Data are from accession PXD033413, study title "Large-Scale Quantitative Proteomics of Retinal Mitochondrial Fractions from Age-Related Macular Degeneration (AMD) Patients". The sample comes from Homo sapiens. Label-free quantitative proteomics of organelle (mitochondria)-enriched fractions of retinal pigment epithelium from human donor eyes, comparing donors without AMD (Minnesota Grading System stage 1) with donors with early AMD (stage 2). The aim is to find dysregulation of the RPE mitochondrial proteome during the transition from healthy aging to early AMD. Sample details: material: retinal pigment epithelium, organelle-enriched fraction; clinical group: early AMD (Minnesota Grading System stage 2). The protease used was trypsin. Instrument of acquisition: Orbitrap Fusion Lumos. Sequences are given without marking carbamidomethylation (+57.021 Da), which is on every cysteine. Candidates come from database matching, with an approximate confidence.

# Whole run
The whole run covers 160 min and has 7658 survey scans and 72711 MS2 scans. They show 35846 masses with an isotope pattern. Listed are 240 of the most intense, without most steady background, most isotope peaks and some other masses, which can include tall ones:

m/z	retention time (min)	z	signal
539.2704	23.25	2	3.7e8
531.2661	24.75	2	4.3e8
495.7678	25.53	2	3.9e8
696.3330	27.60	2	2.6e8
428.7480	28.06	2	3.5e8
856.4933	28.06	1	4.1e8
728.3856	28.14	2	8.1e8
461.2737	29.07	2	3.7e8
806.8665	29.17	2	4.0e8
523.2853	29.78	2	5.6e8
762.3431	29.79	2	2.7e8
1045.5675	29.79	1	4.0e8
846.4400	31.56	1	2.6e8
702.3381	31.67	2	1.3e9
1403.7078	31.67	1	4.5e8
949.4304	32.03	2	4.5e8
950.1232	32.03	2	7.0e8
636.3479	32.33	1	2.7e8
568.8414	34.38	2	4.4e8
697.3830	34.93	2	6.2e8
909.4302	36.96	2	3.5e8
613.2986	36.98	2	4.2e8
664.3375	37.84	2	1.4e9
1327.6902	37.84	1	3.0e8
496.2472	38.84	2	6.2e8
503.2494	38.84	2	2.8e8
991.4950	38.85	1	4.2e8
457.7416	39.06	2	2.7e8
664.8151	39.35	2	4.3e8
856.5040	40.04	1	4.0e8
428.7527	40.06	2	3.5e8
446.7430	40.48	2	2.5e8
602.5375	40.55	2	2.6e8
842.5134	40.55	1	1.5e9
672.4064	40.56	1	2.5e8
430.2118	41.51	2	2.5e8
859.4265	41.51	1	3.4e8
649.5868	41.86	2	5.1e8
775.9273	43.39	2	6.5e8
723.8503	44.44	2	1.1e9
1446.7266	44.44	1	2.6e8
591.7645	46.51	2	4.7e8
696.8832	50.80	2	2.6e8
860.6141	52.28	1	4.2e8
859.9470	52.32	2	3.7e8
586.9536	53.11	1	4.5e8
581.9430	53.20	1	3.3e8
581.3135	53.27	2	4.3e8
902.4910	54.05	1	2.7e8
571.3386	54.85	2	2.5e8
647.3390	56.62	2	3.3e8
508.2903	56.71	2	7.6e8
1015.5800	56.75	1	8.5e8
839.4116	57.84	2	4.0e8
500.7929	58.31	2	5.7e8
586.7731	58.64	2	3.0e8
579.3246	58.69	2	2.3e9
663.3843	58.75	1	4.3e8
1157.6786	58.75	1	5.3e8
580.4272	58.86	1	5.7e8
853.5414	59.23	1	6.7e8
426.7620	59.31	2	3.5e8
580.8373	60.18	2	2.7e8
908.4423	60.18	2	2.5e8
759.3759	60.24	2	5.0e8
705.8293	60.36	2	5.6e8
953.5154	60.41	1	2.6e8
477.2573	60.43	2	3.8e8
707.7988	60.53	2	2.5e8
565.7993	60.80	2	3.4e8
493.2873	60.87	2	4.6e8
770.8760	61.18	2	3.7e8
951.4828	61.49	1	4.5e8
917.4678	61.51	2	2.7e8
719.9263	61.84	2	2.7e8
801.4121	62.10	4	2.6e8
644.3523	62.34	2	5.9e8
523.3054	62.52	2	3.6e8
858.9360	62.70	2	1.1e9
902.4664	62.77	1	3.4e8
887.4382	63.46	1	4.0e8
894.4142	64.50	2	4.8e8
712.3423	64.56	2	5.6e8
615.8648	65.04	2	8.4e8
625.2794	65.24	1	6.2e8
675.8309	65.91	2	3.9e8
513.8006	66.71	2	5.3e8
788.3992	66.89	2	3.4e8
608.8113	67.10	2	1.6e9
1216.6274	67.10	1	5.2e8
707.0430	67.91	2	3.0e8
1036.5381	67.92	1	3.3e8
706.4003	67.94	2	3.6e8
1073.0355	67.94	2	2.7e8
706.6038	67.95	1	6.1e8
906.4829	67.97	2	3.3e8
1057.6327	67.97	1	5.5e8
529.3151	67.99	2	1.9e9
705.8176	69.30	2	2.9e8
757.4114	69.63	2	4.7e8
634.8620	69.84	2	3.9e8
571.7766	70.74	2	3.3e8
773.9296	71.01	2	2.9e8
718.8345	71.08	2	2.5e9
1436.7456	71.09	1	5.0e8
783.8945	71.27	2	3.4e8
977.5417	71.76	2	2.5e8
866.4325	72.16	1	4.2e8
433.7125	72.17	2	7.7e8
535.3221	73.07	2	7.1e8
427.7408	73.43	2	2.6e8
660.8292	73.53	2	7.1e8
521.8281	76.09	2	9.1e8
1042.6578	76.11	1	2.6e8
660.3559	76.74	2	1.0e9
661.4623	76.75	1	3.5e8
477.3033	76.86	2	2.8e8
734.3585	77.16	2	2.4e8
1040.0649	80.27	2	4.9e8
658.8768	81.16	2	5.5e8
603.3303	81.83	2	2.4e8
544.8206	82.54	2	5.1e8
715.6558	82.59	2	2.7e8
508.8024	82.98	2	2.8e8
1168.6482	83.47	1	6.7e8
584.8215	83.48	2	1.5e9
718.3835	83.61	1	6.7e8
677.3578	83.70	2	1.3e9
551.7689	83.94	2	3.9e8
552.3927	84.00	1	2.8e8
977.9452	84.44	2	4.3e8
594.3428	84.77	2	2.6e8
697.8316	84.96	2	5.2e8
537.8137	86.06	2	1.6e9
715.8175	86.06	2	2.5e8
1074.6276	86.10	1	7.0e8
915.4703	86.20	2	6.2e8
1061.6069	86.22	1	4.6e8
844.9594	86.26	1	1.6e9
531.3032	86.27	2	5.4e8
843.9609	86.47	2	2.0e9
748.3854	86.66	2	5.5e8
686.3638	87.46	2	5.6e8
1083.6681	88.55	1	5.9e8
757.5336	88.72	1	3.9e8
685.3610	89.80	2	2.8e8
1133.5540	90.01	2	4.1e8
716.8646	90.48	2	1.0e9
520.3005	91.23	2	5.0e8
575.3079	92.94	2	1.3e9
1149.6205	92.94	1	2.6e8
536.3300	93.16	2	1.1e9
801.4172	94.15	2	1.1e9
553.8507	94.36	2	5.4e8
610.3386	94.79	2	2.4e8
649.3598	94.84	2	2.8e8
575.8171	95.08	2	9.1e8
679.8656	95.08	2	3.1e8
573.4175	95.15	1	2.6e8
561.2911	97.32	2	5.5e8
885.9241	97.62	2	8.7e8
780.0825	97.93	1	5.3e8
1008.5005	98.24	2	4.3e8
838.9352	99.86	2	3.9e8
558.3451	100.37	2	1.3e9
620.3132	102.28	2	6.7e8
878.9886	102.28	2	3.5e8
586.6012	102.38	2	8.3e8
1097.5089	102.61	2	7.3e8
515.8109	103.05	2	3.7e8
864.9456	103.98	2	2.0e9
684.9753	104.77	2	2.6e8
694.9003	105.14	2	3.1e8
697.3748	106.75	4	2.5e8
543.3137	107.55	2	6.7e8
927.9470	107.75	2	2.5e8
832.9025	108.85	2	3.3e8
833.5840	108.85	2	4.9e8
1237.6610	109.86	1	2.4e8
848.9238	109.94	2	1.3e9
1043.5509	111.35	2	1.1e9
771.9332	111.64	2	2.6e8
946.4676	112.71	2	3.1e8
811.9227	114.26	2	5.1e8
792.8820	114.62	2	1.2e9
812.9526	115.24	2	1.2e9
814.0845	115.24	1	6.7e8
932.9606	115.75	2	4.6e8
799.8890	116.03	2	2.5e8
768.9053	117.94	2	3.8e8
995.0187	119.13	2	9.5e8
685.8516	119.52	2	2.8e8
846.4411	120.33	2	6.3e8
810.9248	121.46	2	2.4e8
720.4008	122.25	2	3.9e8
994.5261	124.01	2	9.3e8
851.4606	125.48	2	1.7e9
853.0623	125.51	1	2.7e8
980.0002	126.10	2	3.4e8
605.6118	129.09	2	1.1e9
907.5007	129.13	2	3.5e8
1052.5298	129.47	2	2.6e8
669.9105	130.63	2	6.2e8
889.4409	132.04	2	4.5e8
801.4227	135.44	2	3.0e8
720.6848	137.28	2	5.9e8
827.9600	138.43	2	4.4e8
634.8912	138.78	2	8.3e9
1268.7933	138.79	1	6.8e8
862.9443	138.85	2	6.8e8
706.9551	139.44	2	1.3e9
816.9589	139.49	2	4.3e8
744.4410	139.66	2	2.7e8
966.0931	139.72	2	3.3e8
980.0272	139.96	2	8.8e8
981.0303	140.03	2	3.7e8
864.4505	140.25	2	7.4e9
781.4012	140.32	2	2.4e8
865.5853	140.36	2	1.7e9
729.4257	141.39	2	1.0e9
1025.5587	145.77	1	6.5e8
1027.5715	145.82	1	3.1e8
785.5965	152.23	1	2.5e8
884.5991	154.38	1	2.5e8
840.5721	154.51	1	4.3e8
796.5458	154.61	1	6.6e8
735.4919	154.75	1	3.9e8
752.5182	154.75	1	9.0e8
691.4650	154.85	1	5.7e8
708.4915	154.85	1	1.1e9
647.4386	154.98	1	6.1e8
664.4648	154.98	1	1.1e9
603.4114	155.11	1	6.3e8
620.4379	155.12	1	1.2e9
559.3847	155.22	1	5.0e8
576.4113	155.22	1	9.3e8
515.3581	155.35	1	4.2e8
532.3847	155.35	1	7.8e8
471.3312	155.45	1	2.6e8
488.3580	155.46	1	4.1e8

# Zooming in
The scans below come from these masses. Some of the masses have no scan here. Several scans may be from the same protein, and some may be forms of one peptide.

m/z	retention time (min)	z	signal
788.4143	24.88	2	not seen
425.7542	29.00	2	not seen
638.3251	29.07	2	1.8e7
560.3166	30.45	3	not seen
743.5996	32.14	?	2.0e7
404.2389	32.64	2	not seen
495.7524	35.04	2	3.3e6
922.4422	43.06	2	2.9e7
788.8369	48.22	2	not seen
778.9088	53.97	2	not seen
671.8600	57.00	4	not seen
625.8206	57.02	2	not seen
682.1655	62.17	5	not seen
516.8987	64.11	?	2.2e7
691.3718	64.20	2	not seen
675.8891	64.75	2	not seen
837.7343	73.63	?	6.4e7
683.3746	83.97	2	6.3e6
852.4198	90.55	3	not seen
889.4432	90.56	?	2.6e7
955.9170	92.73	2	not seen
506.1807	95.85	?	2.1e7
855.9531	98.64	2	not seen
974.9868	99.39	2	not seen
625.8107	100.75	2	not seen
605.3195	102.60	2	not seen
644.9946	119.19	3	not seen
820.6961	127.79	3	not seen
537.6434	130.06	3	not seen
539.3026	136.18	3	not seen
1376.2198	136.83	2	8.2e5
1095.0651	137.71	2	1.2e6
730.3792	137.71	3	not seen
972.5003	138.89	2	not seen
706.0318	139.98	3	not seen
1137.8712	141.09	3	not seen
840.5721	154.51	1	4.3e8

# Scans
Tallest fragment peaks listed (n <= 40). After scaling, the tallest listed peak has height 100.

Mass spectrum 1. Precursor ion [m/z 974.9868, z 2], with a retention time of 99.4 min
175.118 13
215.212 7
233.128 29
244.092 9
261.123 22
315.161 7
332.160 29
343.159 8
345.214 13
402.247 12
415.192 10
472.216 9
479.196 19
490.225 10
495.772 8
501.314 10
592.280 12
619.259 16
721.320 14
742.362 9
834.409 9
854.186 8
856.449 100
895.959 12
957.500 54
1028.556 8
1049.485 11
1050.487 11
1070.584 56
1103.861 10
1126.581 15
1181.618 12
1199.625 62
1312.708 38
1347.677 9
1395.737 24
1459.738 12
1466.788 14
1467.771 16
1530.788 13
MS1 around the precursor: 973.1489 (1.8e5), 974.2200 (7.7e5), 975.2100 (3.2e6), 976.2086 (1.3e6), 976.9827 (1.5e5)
Leading candidate: SAPYAM[Oxidation]LELTPEEVVQR (almost certain, 99%)
Peak labels: y7 = 856.449, y10 = 1199.625, y9 = 1070.584, y8 = 957.500, y11 = 1312.708, int PY-CO = 233.128, int APY = 332.160, int PY = 261.123, int PYAM[Oxidation] = 479.196, b6-H2O = 619.259, b11-CH4SO = 1126.581, y13-CH4SO = 1466.788, int PYAM[Oxidation]LE = 721.320, y1 = 175.118, y13 = 1530.788, int PYAM[Oxidation]L = 592.280, y3 = 402.247, y12 = 1459.738, y15²⁺ = 895.959, y10-H2O = 1181.618, y4 = 501.314, b5 = 490.225, y6-NH3 = 742.362, b5-H2O = 472.216

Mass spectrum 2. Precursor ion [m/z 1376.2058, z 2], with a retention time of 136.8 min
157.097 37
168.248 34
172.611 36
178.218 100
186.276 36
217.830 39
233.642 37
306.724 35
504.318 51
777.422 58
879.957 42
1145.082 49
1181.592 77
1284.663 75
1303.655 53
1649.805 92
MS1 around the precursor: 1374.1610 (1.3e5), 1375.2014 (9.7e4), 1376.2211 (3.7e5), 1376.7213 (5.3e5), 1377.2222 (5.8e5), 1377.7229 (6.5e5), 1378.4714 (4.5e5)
Leading candidate: SPPPLCRPLVSMDQAPVECILLMK (about even, 60%)
Peak labels: b15 = 1649.805, y11-NH3 = 1284.663, y6 = 777.422, y4 = 504.318, a2 = 157.097

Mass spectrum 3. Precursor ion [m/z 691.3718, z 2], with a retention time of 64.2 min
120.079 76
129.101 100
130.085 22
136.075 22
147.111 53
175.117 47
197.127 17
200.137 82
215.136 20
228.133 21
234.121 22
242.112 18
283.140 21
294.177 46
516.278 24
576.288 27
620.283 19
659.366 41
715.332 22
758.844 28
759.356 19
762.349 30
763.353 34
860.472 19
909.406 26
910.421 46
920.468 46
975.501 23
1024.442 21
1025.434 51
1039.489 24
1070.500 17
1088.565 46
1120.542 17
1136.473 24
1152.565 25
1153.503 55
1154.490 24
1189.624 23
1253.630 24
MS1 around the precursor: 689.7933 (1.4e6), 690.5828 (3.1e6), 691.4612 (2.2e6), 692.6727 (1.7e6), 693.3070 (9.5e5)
Leading candidate: KTIDM[Oxidation]LQIEFK (highly likely, 90%)
Peak labels: y1-H2O = 129.101, immonium F = 120.079, y1 = 147.111, b9 = 1088.565, y2 = 294.177, y10 = 1253.630, y1-NH3 = 130.085

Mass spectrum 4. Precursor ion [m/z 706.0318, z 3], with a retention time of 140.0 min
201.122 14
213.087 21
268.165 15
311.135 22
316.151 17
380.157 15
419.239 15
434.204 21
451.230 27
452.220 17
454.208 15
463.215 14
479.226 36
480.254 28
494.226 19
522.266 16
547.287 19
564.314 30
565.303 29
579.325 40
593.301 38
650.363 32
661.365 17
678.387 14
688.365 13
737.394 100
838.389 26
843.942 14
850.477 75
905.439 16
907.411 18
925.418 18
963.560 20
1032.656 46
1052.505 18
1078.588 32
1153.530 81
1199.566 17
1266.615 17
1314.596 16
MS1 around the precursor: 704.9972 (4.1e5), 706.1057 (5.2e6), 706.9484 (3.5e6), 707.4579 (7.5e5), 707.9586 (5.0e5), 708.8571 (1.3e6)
Leading candidate: HAAEIANMSLDILSAVGTFR (almost certain, 99%)
Peak labels: y7 = 737.394, b11 = 1153.530, y8 = 850.477, y5 = 579.325, b6 = 593.301, y10 = 1078.588, y6 = 650.363, y4 = 480.254, b8 = 838.389, y9 = 963.560, b9-H2O = 907.411, b9 = 925.418, b12 = 1266.615, int SLD = 316.151, b5 = 522.266, b9-H2O²⁺ = 454.208, int SL = 201.122, b9²⁺ = 463.215

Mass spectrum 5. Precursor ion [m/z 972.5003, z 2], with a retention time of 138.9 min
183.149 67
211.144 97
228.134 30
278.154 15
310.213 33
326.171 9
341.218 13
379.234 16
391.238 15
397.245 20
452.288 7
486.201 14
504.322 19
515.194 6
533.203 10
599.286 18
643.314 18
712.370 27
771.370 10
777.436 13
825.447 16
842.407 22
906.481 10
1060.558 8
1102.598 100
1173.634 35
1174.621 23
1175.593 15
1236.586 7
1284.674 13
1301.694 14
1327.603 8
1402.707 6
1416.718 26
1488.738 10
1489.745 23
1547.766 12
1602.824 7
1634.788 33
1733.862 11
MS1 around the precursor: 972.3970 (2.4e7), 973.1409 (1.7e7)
Leading candidate: PLVSMDQAPVECILLMK (almost certain, 99%)
Peak labels: y9 = 1102.598, b2 = 211.144, a2 = 183.149, y10 = 1173.634, y14 = 1634.788, b3 = 310.213, int PVECIL = 712.370, y12 = 1416.718, b8 = 842.407, b4 = 397.245, y4 = 504.322, int PVECI = 599.286, b6 = 643.314, b4-H2O = 379.234, y3 = 391.238, y2 = 278.154, int PVEC = 486.201, y11 = 1301.694, y11-NH3 = 1284.674, y6 = 777.436, y13 = 1547.766, y15 = 1733.862, y7 = 906.481, b7 = 771.370, int PVE = 326.171, b12 = 1327.603

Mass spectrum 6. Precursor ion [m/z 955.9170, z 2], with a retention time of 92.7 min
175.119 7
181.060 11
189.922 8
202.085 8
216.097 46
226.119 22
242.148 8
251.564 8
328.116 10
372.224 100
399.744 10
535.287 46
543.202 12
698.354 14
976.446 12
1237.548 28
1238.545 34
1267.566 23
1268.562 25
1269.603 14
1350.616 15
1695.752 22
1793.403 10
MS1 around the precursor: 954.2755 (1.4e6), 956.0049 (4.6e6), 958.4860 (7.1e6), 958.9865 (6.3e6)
Leading candidate: SQEDTICTMFYYPQK (almost certain, 99%)
Peak labels: y3 = 372.224, b2 = 216.097, y4 = 535.287, y9 M+1 = 1238.545, y9 = 1237.548, int PQ = 226.119, y13 = 1695.752, y10 = 1350.616, y5 = 698.354, y7 = 976.446, b5-H2O = 543.202, b3-NH3 = 328.116

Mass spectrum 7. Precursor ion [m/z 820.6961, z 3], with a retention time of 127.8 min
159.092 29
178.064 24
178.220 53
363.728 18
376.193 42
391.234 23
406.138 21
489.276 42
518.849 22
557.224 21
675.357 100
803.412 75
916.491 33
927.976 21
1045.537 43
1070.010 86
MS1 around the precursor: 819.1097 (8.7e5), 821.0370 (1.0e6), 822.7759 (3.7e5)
Leading candidate: CCGNNGFRDWFEIQWISNR selected as M+1 (highly likely, 90%)
Peak labels: y5 = 675.357, y17²⁺ = 1070.010, y6 = 803.412, y8 = 1045.537, y3 = 376.193, y4 = 489.276, y7 = 916.491, immonium W = 159.092

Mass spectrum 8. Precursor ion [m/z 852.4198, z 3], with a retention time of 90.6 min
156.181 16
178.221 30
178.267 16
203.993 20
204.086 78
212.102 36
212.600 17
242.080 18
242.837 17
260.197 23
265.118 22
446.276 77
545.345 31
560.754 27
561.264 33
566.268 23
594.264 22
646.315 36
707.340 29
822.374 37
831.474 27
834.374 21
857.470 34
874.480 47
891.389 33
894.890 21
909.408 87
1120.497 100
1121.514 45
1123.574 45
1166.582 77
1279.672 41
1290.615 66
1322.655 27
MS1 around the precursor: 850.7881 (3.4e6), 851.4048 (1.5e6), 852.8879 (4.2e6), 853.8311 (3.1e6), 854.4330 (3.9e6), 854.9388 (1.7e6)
Leading candidate: SGPSQHLDSPNIGVYEGDR[Deamidated]VWLK (highly likely, 90%)
Peak labels: b11 = 1120.497, b9 = 909.408, y9 = 1166.582, y3 = 446.276, b13 = 1290.615, y7 = 874.480, b8 = 822.374, int PN = 212.102, b9-H2O = 891.389, y4 = 545.345, b7 = 707.340, b11²⁺ = 560.754, a6 = 566.268, y2 = 260.197, b6 = 594.264

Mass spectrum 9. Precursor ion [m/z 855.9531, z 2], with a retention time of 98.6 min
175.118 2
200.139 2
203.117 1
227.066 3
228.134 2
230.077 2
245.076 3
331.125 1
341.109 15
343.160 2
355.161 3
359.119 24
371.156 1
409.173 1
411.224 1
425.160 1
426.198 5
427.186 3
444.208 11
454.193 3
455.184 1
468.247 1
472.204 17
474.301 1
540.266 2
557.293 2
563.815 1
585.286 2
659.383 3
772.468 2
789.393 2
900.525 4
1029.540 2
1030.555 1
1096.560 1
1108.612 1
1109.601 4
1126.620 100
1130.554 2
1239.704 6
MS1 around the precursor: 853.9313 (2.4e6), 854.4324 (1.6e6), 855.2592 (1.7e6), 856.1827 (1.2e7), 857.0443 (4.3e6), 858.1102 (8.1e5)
Leading candidate: EDNLIPEQINASIVR (almost certain, 99%)
Peak labels: y10 = 1126.620, b3 = 359.119, b4 = 472.204, b3-H2O = 341.109, a4 = 444.208, y11 = 1239.704, y8 = 900.525, y10-NH3 = 1109.601, b4-H2O = 454.193, b2 = 245.076, int PEQ = 355.161, y6 = 659.383, b2-H2O = 227.066, int DNL = 343.160, int NL-CO = 200.139, y1 = 175.118, y7 = 772.468, int DN = 230.077, a5 = 557.293, b5 = 585.286, int NL = 228.134, y10²⁺ = 563.815, y10-H2O = 1108.612, y4 = 474.301, int IPEQ = 468.247, a3 = 331.125

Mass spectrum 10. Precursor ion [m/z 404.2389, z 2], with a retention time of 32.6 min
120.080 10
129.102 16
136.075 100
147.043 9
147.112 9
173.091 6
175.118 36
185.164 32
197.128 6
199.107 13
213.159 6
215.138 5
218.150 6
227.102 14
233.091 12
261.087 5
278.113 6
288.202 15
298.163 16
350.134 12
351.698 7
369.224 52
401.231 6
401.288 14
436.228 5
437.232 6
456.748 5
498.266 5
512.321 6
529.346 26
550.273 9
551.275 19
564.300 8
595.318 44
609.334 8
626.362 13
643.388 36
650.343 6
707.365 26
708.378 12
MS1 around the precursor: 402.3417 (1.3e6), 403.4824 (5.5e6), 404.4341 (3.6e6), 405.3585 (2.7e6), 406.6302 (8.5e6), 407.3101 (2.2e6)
Leading candidate: VLPEPPR (highly likely, 90%)
Peak labels: y3 = 369.224, y5 = 595.318, y1 = 175.118, a2 = 185.164, y5²⁺ = 298.163, b2 = 213.159, y4 = 498.266

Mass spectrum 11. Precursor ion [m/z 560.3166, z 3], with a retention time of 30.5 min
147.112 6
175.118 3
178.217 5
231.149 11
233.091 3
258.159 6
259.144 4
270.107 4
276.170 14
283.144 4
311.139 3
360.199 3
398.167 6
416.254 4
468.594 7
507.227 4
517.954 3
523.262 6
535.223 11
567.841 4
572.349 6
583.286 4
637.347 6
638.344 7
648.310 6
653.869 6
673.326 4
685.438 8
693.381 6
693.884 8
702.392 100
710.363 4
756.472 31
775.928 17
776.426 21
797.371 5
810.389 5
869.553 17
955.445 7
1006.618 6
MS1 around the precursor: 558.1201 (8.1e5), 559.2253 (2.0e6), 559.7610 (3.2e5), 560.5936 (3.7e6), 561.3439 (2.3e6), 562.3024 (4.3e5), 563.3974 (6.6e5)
Leading candidate: KFPGDQHIAIRPATK (almost certain, 99%)
Peak labels: y13²⁺ = 702.392, y7 = 756.472, y14²⁺ M+1 = 776.426, y14²⁺ = 775.928, y8 = 869.553, b2 = 276.170, int PGDQH = 535.223, y13-NH3²⁺ = 693.884, y6 = 685.438, y13³⁺ = 468.594, y12²⁺ = 653.869, b2-H2O = 258.159, int PGDQHI = 648.310, y9 = 1006.618, y1 = 147.112, y13-H2O²⁺ = 693.381, int PGDQ = 398.167, y5 = 572.349, b7 = 810.389, y10²⁺ = 567.841, y4 = 416.254, b2-NH3 = 259.144, int PGD = 270.107, b6 = 673.326

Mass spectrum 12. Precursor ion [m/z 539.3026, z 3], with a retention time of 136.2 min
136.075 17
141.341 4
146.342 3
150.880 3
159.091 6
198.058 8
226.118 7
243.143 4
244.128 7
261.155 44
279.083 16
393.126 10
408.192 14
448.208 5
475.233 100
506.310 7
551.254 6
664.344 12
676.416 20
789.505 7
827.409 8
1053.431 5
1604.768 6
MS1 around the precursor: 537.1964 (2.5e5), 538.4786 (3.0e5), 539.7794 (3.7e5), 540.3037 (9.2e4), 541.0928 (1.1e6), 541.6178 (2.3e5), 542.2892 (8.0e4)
Leading candidate: HENVALYLGLFLAR (highly likely, 90%)
Peak labels: y6 = 676.416, immonium Y = 136.075, b6 = 664.344, b7 = 827.409, y4 = 506.310, y7 = 789.505, b5 = 551.254

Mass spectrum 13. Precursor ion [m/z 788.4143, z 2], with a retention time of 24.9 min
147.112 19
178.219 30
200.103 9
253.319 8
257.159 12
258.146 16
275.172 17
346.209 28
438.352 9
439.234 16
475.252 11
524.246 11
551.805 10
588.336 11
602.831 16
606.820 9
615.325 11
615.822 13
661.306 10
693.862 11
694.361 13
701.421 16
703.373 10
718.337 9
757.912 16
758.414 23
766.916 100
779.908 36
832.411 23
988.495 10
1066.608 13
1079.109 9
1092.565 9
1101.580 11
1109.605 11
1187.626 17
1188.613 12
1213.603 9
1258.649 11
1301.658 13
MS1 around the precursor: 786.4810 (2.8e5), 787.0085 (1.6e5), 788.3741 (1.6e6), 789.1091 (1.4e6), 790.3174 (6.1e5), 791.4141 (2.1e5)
Leading candidate: ITDHGHGR[Deamidated]LLEAQK (highly likely, 90%)
Peak labels: precursor-NH3²⁺ = 779.908, y3 = 346.209, y1 = 147.112, y2 = 275.172, y2-NH3 = 258.146, y6 = 701.421, b12 = 1301.658, b11²⁺ = 615.822, y2-H2O = 257.159, y5 = 588.336, y10 = 1109.605, y4 = 475.252, y11-NH3²⁺ = 615.325, b10 = 1101.580, b5 = 524.246, b9 = 988.495, b6 = 661.306, b11-NH3 = 1213.603, int AQ = 200.103

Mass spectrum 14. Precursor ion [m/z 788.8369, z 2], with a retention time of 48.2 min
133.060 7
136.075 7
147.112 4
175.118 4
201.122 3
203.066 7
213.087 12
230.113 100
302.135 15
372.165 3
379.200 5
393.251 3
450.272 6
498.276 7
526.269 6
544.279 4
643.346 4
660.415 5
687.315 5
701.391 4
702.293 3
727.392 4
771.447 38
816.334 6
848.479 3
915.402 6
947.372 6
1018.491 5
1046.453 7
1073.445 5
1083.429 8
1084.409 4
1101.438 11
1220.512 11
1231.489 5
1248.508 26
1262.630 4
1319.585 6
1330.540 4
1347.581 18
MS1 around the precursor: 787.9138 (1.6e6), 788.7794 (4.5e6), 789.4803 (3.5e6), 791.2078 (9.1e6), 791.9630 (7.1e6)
Leading candidate: SDVMNNSESHFVPN (highly likely, 85%)
Peak labels: y2 = 230.113, b11 = 1248.508, b12 = 1347.581, b3 = 302.135, y2-NH3 = 213.087, b10 = 1101.438, b10-H2O = 1083.429, b2 = 203.066, y1 = 133.060, b11-NH3 = 1231.489, b12-NH3 = 1330.540, b10-NH3 = 1084.409, int SHF = 372.165

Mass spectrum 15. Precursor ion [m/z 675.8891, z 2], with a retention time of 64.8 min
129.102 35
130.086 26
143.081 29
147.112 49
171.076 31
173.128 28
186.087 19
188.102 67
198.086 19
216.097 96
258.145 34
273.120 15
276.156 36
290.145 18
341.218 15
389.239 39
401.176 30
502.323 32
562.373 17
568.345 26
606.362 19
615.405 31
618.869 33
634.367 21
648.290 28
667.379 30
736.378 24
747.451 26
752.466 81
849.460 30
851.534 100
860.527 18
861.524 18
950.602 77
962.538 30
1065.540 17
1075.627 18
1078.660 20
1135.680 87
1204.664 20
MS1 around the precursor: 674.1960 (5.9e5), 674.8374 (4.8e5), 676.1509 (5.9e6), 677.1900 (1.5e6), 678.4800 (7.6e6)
Leading candidate: NTGQVVHLLLEK (almost certain, 99%)
Peak labels: y7 = 851.534, b2 = 216.097, y10 = 1135.680, y6 = 752.466, y8 = 950.602, a2 = 188.102, y1 = 147.112, y3 = 389.239, y2 = 276.156, y1-H2O = 129.102, y2-H2O = 258.145, y11²⁺ = 618.869, y4 = 502.323, y5 = 615.405, b8 = 849.460, precursor-NH3²⁺ = 667.379, b4 = 401.176, b9 = 962.538, y1-NH3 = 130.086, y10²⁺ = 568.345, b7 = 736.378, y9 = 1078.660, b11 = 1204.664, b2-H2O = 198.086, int GQ = 186.087, b10 = 1075.627, b3 = 273.120

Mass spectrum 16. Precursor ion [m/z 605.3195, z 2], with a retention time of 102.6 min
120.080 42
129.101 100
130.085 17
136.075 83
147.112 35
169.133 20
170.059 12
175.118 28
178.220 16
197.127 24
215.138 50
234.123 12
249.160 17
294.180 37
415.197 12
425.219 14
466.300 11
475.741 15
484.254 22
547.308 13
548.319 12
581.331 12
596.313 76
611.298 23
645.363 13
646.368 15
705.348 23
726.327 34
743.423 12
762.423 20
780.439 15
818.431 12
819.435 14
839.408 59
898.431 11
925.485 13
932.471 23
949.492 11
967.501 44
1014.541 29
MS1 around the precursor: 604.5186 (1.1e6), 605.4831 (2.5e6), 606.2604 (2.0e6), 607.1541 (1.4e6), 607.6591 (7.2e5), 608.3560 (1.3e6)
Leading candidate: EIKLDWMFK (almost certain, 99%)
Peak labels: y1-H2O = 129.101, precursor-H2O²⁺ = 596.313, y6 = 839.408, a2 = 215.138, y7 = 967.501, immonium F = 120.080, y2 = 294.180, y1 = 147.112, y5 = 726.327, y4 = 611.298, y7²⁺ = 484.254, y1-NH3 = 130.085, y7-NH3²⁺ = 475.741, y3 = 425.219, b5-H2O = 581.331, int LDW = 415.197, y7-H2O = 949.492, b4-H2O = 466.300

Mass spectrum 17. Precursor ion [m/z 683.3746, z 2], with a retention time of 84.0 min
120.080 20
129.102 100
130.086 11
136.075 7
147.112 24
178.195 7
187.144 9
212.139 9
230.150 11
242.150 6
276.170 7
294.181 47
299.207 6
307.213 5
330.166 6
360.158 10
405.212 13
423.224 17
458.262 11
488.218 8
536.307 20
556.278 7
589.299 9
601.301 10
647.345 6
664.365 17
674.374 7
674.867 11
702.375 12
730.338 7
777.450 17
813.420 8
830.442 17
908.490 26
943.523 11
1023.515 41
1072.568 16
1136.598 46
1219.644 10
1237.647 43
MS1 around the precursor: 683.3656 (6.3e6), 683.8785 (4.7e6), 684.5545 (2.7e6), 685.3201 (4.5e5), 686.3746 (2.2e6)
Relative to scan 3, the neutral mass is about 15.99 Da lighter. Shared peaks include scan 3's y1 and y2. Moved by the same mass: that scan's b9 to 1072.568, y10 to 1237.647.
Leading candidate: KTIDMLQIEFK (almost certain, 99%)
Peak labels: y1-H2O = 129.102, y2 = 294.181, y9 = 1136.598, y10 = 1237.647, y8 = 1023.515, y7 = 908.490, y1 = 147.112, immonium F = 120.080, y4 = 536.307, y6 = 777.450, y5 = 664.365, b7 = 830.442, y3 = 423.224, b9 = 1072.568, y3-H2O = 405.212, b8 = 943.523, y1-NH3 = 130.086, b2 = 230.150, precursor-NH3²⁺ = 674.867, b4 = 458.262, int IDM = 360.158, b10 = 1219.644, b5 = 589.299, b2-H2O = 212.139, b7-NH3 = 813.420, int DMLQ = 488.218, y2-H2O = 276.170, precursor-H2O²⁺ = 674.374, int LQ = 242.150, y5-NH3 = 647.345, int TID = 330.166

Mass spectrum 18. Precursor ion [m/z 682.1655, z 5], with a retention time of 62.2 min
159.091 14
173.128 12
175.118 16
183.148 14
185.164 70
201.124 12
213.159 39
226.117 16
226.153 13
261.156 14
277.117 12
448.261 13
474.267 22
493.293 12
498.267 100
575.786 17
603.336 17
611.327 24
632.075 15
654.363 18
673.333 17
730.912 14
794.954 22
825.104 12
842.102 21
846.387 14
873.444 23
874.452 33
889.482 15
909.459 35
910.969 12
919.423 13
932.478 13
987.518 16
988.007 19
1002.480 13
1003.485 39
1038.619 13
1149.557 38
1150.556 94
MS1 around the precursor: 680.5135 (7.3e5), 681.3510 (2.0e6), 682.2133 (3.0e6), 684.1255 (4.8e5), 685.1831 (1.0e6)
Leading candidate: RGFNKPIPKPPDLQPGSSNHGISLQEIPPER selected as M+1 (highly likely, 90%)
Peak labels: y4 = 498.267, y17²⁺ = 909.459, y11-NH3²⁺ = 611.327, b14²⁺ = 794.954, b5 = 603.336, y1 = 175.118, b25³⁺ = 889.482, b13²⁺ = 730.912, b26³⁺ = 932.478, b9 = 1038.619

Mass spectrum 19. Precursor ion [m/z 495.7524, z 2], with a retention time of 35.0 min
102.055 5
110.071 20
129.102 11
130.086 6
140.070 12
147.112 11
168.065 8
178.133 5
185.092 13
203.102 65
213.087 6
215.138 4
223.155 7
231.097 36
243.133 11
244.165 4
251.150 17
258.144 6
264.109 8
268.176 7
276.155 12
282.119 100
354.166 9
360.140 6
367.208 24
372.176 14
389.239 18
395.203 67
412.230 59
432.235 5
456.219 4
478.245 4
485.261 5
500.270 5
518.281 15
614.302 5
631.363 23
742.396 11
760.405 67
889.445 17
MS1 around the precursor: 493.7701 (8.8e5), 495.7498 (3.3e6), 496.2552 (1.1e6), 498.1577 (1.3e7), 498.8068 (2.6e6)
Leading candidate: TEELELEK (about even, 50%) or TEELEIEK (about even, 50%)
Peak labels (first sequence): y6 = 760.405, a2 = 203.102, b2 = 231.097, y5 = 631.363, y3 = 389.239, y7 = 889.445, y4 = 518.281, int EEL = 372.176, y2 = 276.155, y6-H2O = 742.396, y1-H2O = 129.102, y1 = 147.112, int EL = 243.133, int EEL-H2O = 354.166, y2-H2O = 258.144, y1-NH3 = 130.086, b2-H2O = 213.087, b3 = 360.140, immonium E = 102.055, y4-H2O = 500.270, int ELEL = 485.261, int EL-CO = 215.138

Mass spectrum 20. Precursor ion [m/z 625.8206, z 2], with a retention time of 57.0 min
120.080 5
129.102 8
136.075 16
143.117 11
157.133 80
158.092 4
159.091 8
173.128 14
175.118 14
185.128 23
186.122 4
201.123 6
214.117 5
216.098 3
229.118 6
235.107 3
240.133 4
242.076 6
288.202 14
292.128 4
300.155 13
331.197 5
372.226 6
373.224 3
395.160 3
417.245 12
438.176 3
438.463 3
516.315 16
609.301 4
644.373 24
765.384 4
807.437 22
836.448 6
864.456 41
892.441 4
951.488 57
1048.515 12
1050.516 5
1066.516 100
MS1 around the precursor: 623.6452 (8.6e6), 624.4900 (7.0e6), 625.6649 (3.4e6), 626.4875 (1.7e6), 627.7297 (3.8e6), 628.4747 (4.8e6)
Leading candidate: ALDSGYQVELR (almost certain, 99%)
Peak labels: y9 = 1066.516, a2 = 157.133, y8 = 951.488, y7 = 864.456, y5 = 644.373, b2 = 185.128, y6 = 807.437, y4 = 516.315, immonium Y = 136.075, y2 = 288.202, y1 = 175.118, b3 = 300.155, y9-H2O = 1048.515, y3 = 417.245, int LD = 229.118, int LD-CO = 201.123, y1-NH3 = 158.092, int YQ = 292.128

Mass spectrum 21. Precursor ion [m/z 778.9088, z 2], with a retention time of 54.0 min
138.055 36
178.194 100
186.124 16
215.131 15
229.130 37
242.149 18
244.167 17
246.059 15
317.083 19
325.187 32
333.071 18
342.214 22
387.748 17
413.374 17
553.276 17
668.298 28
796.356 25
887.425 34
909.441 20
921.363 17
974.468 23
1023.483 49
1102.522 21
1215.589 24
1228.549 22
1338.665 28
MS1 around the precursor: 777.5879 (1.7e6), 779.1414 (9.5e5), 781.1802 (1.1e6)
Leading candidate: ARLLQ[Deamidated]SPCVDTAPK (about even, 40%) or ARLLQSPCVDTAPK selected as M+1 (less likely, 20%)
Peak labels (first sequence): y8 = 887.425, y9 = 974.468, y2 = 244.167

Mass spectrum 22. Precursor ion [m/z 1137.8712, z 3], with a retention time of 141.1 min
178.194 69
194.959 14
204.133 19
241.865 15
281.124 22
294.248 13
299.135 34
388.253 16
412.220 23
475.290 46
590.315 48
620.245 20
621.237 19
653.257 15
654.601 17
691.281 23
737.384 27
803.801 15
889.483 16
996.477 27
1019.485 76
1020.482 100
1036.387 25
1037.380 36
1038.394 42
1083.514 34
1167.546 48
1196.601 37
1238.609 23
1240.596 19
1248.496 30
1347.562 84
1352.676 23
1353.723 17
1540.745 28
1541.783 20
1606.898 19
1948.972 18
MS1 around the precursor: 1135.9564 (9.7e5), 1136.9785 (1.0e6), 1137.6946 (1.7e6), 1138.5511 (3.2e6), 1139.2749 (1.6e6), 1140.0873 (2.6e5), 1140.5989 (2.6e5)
Leading candidate: SDVMNNSESHFVPNSLIGMGVLSCVFN[Deamidated]SLAGK (highly likely, 90%)
Peak labels: b12 = 1347.562, y6 = 590.315, y5 = 475.290, y11 = 1196.601, int PNS = 299.135, y10 = 1083.514, b11 = 1248.496, y15 = 1540.745, y7 = 737.384, y9 = 996.477, y13 = 1352.676, int PNSL = 412.220, int PNS-H2O = 281.124, y2 = 204.133, y4 = 388.253

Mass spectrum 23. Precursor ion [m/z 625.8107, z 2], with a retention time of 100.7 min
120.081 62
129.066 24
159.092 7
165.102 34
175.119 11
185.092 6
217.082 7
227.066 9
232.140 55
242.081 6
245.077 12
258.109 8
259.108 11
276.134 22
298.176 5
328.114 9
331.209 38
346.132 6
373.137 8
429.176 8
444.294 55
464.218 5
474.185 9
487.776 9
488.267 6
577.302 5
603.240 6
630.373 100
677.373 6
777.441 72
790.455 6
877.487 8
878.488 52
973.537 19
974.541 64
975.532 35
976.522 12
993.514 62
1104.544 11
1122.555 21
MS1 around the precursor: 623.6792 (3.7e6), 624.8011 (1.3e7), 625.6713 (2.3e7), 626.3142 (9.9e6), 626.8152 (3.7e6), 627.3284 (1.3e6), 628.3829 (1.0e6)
Leading candidate: GAEDTFWLVGR (almost certain, 99%)
Peak labels: y5 = 630.373, y6 = 777.441, y8 = 993.514, immonium F = 120.081, y2 = 232.140, y4 = 444.294, y7 = 878.488, y3 = 331.209, b2 = 129.066, y9 = 1122.555, int ED = 245.077, y1 = 175.119, y9-H2O = 1104.544, int ED-H2O = 227.066, b5 = 474.185, b4 = 373.137, b3 = 258.109, immonium W = 159.092, int DT = 217.082, b6-H2O = 603.240

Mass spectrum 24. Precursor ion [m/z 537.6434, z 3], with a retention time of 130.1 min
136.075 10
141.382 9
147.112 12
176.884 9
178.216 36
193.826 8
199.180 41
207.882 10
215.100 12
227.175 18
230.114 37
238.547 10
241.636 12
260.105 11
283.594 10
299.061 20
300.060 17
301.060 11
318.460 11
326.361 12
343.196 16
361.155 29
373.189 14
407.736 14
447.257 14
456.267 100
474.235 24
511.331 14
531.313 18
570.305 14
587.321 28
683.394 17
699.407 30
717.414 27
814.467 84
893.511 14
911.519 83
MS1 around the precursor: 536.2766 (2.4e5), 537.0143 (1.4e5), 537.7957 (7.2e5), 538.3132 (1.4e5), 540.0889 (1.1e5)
Leading candidate: LLTQMLPPSVAEALK (almost certain, 99%)
Peak labels: y9²⁺ = 456.267, y8 = 814.467, y9 = 911.519, a2 = 199.180, int TQ = 230.114, y7-H2O = 699.407, int TQM = 361.155, b5 = 587.321, y7 = 717.414, int LTQM = 474.235, y5 = 531.313, b2 = 227.175, int LTQ = 343.196, int QML = 373.189, y8²⁺ = 407.736, y9-H2O = 893.511, y9-H2O²⁺ = 447.257, y1 = 147.112, int QM = 260.105

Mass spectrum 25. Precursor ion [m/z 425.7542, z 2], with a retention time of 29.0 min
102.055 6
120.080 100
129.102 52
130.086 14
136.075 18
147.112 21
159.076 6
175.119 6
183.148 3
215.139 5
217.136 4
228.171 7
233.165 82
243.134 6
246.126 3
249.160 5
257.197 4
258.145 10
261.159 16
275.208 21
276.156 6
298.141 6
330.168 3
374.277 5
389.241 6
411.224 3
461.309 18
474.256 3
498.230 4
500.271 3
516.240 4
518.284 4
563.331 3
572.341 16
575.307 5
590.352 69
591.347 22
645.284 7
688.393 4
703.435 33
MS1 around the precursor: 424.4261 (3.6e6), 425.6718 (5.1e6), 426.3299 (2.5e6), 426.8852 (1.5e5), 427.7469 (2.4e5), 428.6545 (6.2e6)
Leading candidate: FLESVKK (almost certain, 99%)
Peak labels: immonium F = 120.080, a2 = 233.165, y5 = 590.352, y1-H2O = 129.102, y6 = 703.435, y2 = 275.208, y1 = 147.112, y4 = 461.309, y5-H2O = 572.341, b2 = 261.159, y1-NH3 = 130.086, int VK = 228.171, immonium E = 102.055, int LE = 243.134, y3 = 374.277, int LE-CO = 215.139, y2-H2O = 257.197, int LES = 330.168

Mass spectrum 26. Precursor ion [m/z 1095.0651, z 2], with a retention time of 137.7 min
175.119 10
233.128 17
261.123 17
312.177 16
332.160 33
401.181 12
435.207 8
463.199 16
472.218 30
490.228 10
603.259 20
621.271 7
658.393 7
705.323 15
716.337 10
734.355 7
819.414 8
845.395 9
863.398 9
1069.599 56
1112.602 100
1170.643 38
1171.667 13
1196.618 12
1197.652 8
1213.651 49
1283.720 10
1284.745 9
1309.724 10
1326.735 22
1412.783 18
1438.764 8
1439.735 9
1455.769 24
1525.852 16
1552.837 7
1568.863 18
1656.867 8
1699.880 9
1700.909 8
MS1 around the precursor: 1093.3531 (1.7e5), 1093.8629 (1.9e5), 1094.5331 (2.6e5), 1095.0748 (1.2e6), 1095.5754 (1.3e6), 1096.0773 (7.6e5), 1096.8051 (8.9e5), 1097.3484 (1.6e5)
Compared with scan 1, this peptide measures about 240.16 Da heavier. Recurring here: scan 1's b5 and y1. Shifted by that mass: scan 1's y12 to 1699.880 (y14 here).
Leading candidate: SAPYAMLELTPEEVVQR[Deamidated]VR (highly likely, 90%)
Peak labels: y9 = 1112.602, y10 = 1213.651, int APY = 332.160, b5-H2O = 472.218, y12 = 1455.769, y11 = 1326.735, b6-H2O = 603.259, y13 = 1568.863, int PY-CO = 233.128, int PY = 261.123, int PYAM = 463.199, int PYAMLE = 705.323, y10-NH3 = 1196.618, b4-H2O = 401.181, y1 = 175.119, b7-H2O = 716.337, b5 = 490.228, y11-NH3 = 1309.724, y14 = 1699.880, b8 = 863.398, b8-H2O = 845.395, y12-NH3 = 1438.764, b7 = 734.355, y5 = 658.393, b6 = 621.271

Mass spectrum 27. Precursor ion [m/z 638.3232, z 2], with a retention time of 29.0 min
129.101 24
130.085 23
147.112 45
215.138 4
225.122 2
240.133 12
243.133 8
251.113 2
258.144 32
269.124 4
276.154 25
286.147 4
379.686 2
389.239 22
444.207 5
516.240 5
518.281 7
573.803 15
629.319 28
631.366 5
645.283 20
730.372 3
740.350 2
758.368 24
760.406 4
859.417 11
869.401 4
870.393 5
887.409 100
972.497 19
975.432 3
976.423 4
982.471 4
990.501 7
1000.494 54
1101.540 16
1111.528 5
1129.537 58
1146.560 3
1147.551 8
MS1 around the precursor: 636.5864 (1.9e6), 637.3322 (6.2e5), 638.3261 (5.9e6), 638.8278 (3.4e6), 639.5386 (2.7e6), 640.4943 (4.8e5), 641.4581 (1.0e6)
Leading candidate: ERTEELELEK (about even, 50%) or ERTEELEIEK (about even, 50%)
Peak labels (first sequence): b7 = 887.409, b9 = 1129.537, b8 = 1000.494, y1 = 147.112, y2-H2O = 258.144, precursor-H2O²⁺ = 629.319, y2 = 276.154, b6 = 758.368, y1-H2O = 129.101, y1-NH3 = 130.085, y3 = 389.239, b5 = 645.283, y8-H2O = 972.497, a9 = 1101.540, y9²⁺ = 573.803, a7 = 859.417, int EL = 243.133, y4 = 518.281, y8 = 990.501, b9-H2O = 1111.528, y5 = 631.366, b7²⁺ = 444.207, b4 = 516.240, b7-H2O = 869.401, int EL-CO = 215.138, b2-NH3 = 269.124, b8-H2O = 982.471, b2 = 286.147, y6 = 760.406, a6 = 730.372, int EL-H2O = 225.122, b6-H2O = 740.350, b6²⁺ = 379.686

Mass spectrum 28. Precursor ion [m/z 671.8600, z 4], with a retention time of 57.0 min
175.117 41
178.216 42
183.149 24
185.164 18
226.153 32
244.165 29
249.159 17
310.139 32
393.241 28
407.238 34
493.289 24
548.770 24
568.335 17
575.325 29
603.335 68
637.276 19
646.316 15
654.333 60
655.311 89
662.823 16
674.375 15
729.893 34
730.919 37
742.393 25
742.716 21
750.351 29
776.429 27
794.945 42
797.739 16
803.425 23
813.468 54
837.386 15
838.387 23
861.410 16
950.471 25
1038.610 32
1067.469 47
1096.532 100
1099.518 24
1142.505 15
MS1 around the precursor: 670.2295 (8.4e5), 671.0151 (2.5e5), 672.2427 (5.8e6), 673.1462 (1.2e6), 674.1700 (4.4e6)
Leading candidate: RGFNKPIPKPPDLQPGSSNHGISLQ (highly likely, 90%)
Peak labels: y11 = 1096.532, b5 = 603.335, b7 = 813.468, b14²⁺ = 794.945, b13²⁺ = 730.919, b7²⁺ = 407.238, int PPD = 310.139, b9 = 1038.610, b21³⁺ = 742.393, y11²⁺ = 548.770, b10²⁺ = 568.335, b12²⁺ = 674.375

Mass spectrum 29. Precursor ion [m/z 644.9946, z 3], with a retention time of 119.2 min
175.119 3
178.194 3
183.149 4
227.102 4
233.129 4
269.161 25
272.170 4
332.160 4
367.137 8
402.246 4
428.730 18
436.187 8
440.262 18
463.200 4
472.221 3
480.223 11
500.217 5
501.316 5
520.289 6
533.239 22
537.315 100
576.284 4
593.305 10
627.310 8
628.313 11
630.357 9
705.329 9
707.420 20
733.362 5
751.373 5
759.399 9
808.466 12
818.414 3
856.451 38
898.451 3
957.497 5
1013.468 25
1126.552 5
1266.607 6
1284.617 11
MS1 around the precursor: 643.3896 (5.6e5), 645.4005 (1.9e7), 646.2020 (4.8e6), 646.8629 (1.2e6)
Compared with scan 1, the neutral mass is about 16.00 Da lighter. Recurring here: scan 1's y1, y3, y4, y7 and y8.
Leading candidate: SAPYAMLELTPEEVVQR (highly likely, 90%)
Peak labels: y7 = 856.451, y7²⁺ = 428.730, int PYAMLE = 705.329, y5 = 630.357, y6 = 759.399, y8 = 957.497, y4 = 501.316, y3 = 402.246, int APY = 332.160, int PYAM = 463.200, int PYAML = 576.284, y1 = 175.119, b5-H2O = 472.221
Probably co-isolated: DNHLLGTFDLTGIPPAPR, charge 3, m/z 645.34; its peaks: y2 = 272.170, b3 = 367.137, y4 = 440.262, b4 = 480.223, y5 = 537.315, b5 = 593.305, y7 = 707.420, b7 = 751.373, y8 = 808.466, b9 = 1013.468, b10 = 1126.552, b12 = 1284.617

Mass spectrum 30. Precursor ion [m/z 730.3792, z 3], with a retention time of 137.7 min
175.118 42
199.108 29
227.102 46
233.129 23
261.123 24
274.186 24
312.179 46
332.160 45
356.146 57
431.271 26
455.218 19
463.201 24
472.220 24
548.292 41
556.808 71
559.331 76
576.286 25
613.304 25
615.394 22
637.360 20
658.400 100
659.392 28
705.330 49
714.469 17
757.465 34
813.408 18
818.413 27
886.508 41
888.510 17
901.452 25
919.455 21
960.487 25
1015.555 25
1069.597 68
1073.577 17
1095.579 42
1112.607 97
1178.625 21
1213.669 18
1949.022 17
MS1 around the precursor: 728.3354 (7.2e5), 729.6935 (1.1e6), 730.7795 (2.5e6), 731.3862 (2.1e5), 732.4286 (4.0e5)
Same neutral mass as scan 26, at another charge and at about the same time. The peaks in common include that scan's y1, y5, y9 and y10.
Leading candidate: SAPYAMLELTPEEVVQR[Deamidated]VR (highly likely, 90%)
Peak labels: y5 = 658.400, y9 = 1112.607, y4 = 559.331, y9²⁺ = 556.808, int PEE = 356.146, int PYAMLE = 705.330, int PE = 227.102, int APY = 332.160, y9-NH3 = 1095.579, y1 = 175.118, y7 = 886.508, y9-NH3²⁺ = 548.292, y6 = 757.465, int TP = 199.108, y3 = 431.271, y8 = 1015.555, int PYAML = 576.286, y2 = 274.186, int PYAM = 463.201, b5-H2O = 472.220, int PY = 261.123, int PY-CO = 233.129, y10 = 1213.669

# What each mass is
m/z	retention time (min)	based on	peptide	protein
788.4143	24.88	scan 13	ITDHGHGR[Deamidated]LLEAQK	GUCY2D
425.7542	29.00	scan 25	FLESVKK	PRPH2
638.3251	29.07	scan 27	ERTEELELEK (I or L uncertain)	GUCY2D (or a close relative)
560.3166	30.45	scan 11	KFPGDQHIAIRPATK	GUCY2D
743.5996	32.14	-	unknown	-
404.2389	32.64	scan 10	VLPEPPR	GUCY2D
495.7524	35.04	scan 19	TEELELEK (I or L uncertain)	GUCY2D (or a close relative)
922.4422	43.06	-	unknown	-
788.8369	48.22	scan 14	SDVMNNSESHFVPN	PRPH2
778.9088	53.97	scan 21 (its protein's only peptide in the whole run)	ARLLQ[Deamidated]SPCVDTAPK (only a guess)	SLC38A7, if the peptide is right (rests on one peptide)
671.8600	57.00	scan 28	RGFNKPIPKPPDLQPGSSNHGISLQ	GUCY2D
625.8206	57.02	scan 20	ALDSGYQVELR	GUCY2D
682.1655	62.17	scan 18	RGFNKPIPKPPDLQPGSSNHGISLQEIPPER selected as M+1	GUCY2D
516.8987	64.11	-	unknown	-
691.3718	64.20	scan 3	KTIDM[Oxidation]LQIEFK	PRPH2
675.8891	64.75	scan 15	NTGQVVHLLLEK	PTPN13
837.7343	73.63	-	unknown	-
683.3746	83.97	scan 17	KTIDMLQIEFK	PRPH2
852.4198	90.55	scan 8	SGPSQHLDSPNIGVYEGDR[Deamidated]VWLK	GUCY2D
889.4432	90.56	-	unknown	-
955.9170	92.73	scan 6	SQEDTICTMFYYPQK	PTPN13
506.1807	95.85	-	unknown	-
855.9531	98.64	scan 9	EDNLIPEQINASIVR	PTPN13
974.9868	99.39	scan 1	SAPYAM[Oxidation]LELTPEEVVQR	GUCY2D
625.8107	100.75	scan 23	GAEDTFWLVGR	GUCY2D
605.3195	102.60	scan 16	EIKLDWMFK	GUCY2D
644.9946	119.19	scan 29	SAPYAMLELTPEEVVQR	GUCY2D
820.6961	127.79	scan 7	CCGNNGFRDWFEIQWISNR selected as M+1	PRPH2
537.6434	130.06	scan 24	LLTQMLPPSVAEALK	GUCY2D
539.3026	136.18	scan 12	HENVALYLGLFLAR	GUCY2D
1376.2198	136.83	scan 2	SPPPLCRPLVSMDQAPVECILLMK (uncertain)	GUCY2D, if the peptide is right
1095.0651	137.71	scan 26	SAPYAMLELTPEEVVQR[Deamidated]VR	GUCY2D
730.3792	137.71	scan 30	SAPYAMLELTPEEVVQR[Deamidated]VR	GUCY2D
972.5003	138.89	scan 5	PLVSMDQAPVECILLMK	GUCY2D
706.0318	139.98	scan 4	HAAEIANMSLDILSAVGTFR	GUCY2D
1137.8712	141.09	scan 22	SDVMNNSESHFVPNSLIGMGVLSCVFN[Deamidated]SLAGK	PRPH2
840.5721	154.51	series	probably a PEG-type polymer or detergent, in a series with steps of C2H4O	-

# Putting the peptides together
- Scans 1, 4, 5, 8, 10, 11, 12, 13, 16, 18, 19, 20, 23, 24, 26, 27, 28, 29 and 30: 17 peptides of Retinal guanylyl cyclase 1 (GUCY2D, Q02846). These scans cover residues 541-578, 589-602, 635-643, 682-702, 743-761, 769-785, 837-846, 852-866, 945-964, 1030-1040 and 1049-1090 of its 1103 residues. 2 of the peptides could also come from a close relative. Scan 2 may belong here too.
- Scans 3, 7, 14, 17, 22 and 25: 5 peptides of Peripherin-2 (PRPH2, P23942). These scans cover residues 49-80, 154-183 and 319-325 of its 346 residues.
- Scans 6, 9 and 15: 3 peptides of Tyrosine-protein phosphatase non-receptor type 13 (PTPN13, Q12923). These scans cover residues 1440-1451, 1518-1532 and 1699-1713 of its 2485 residues.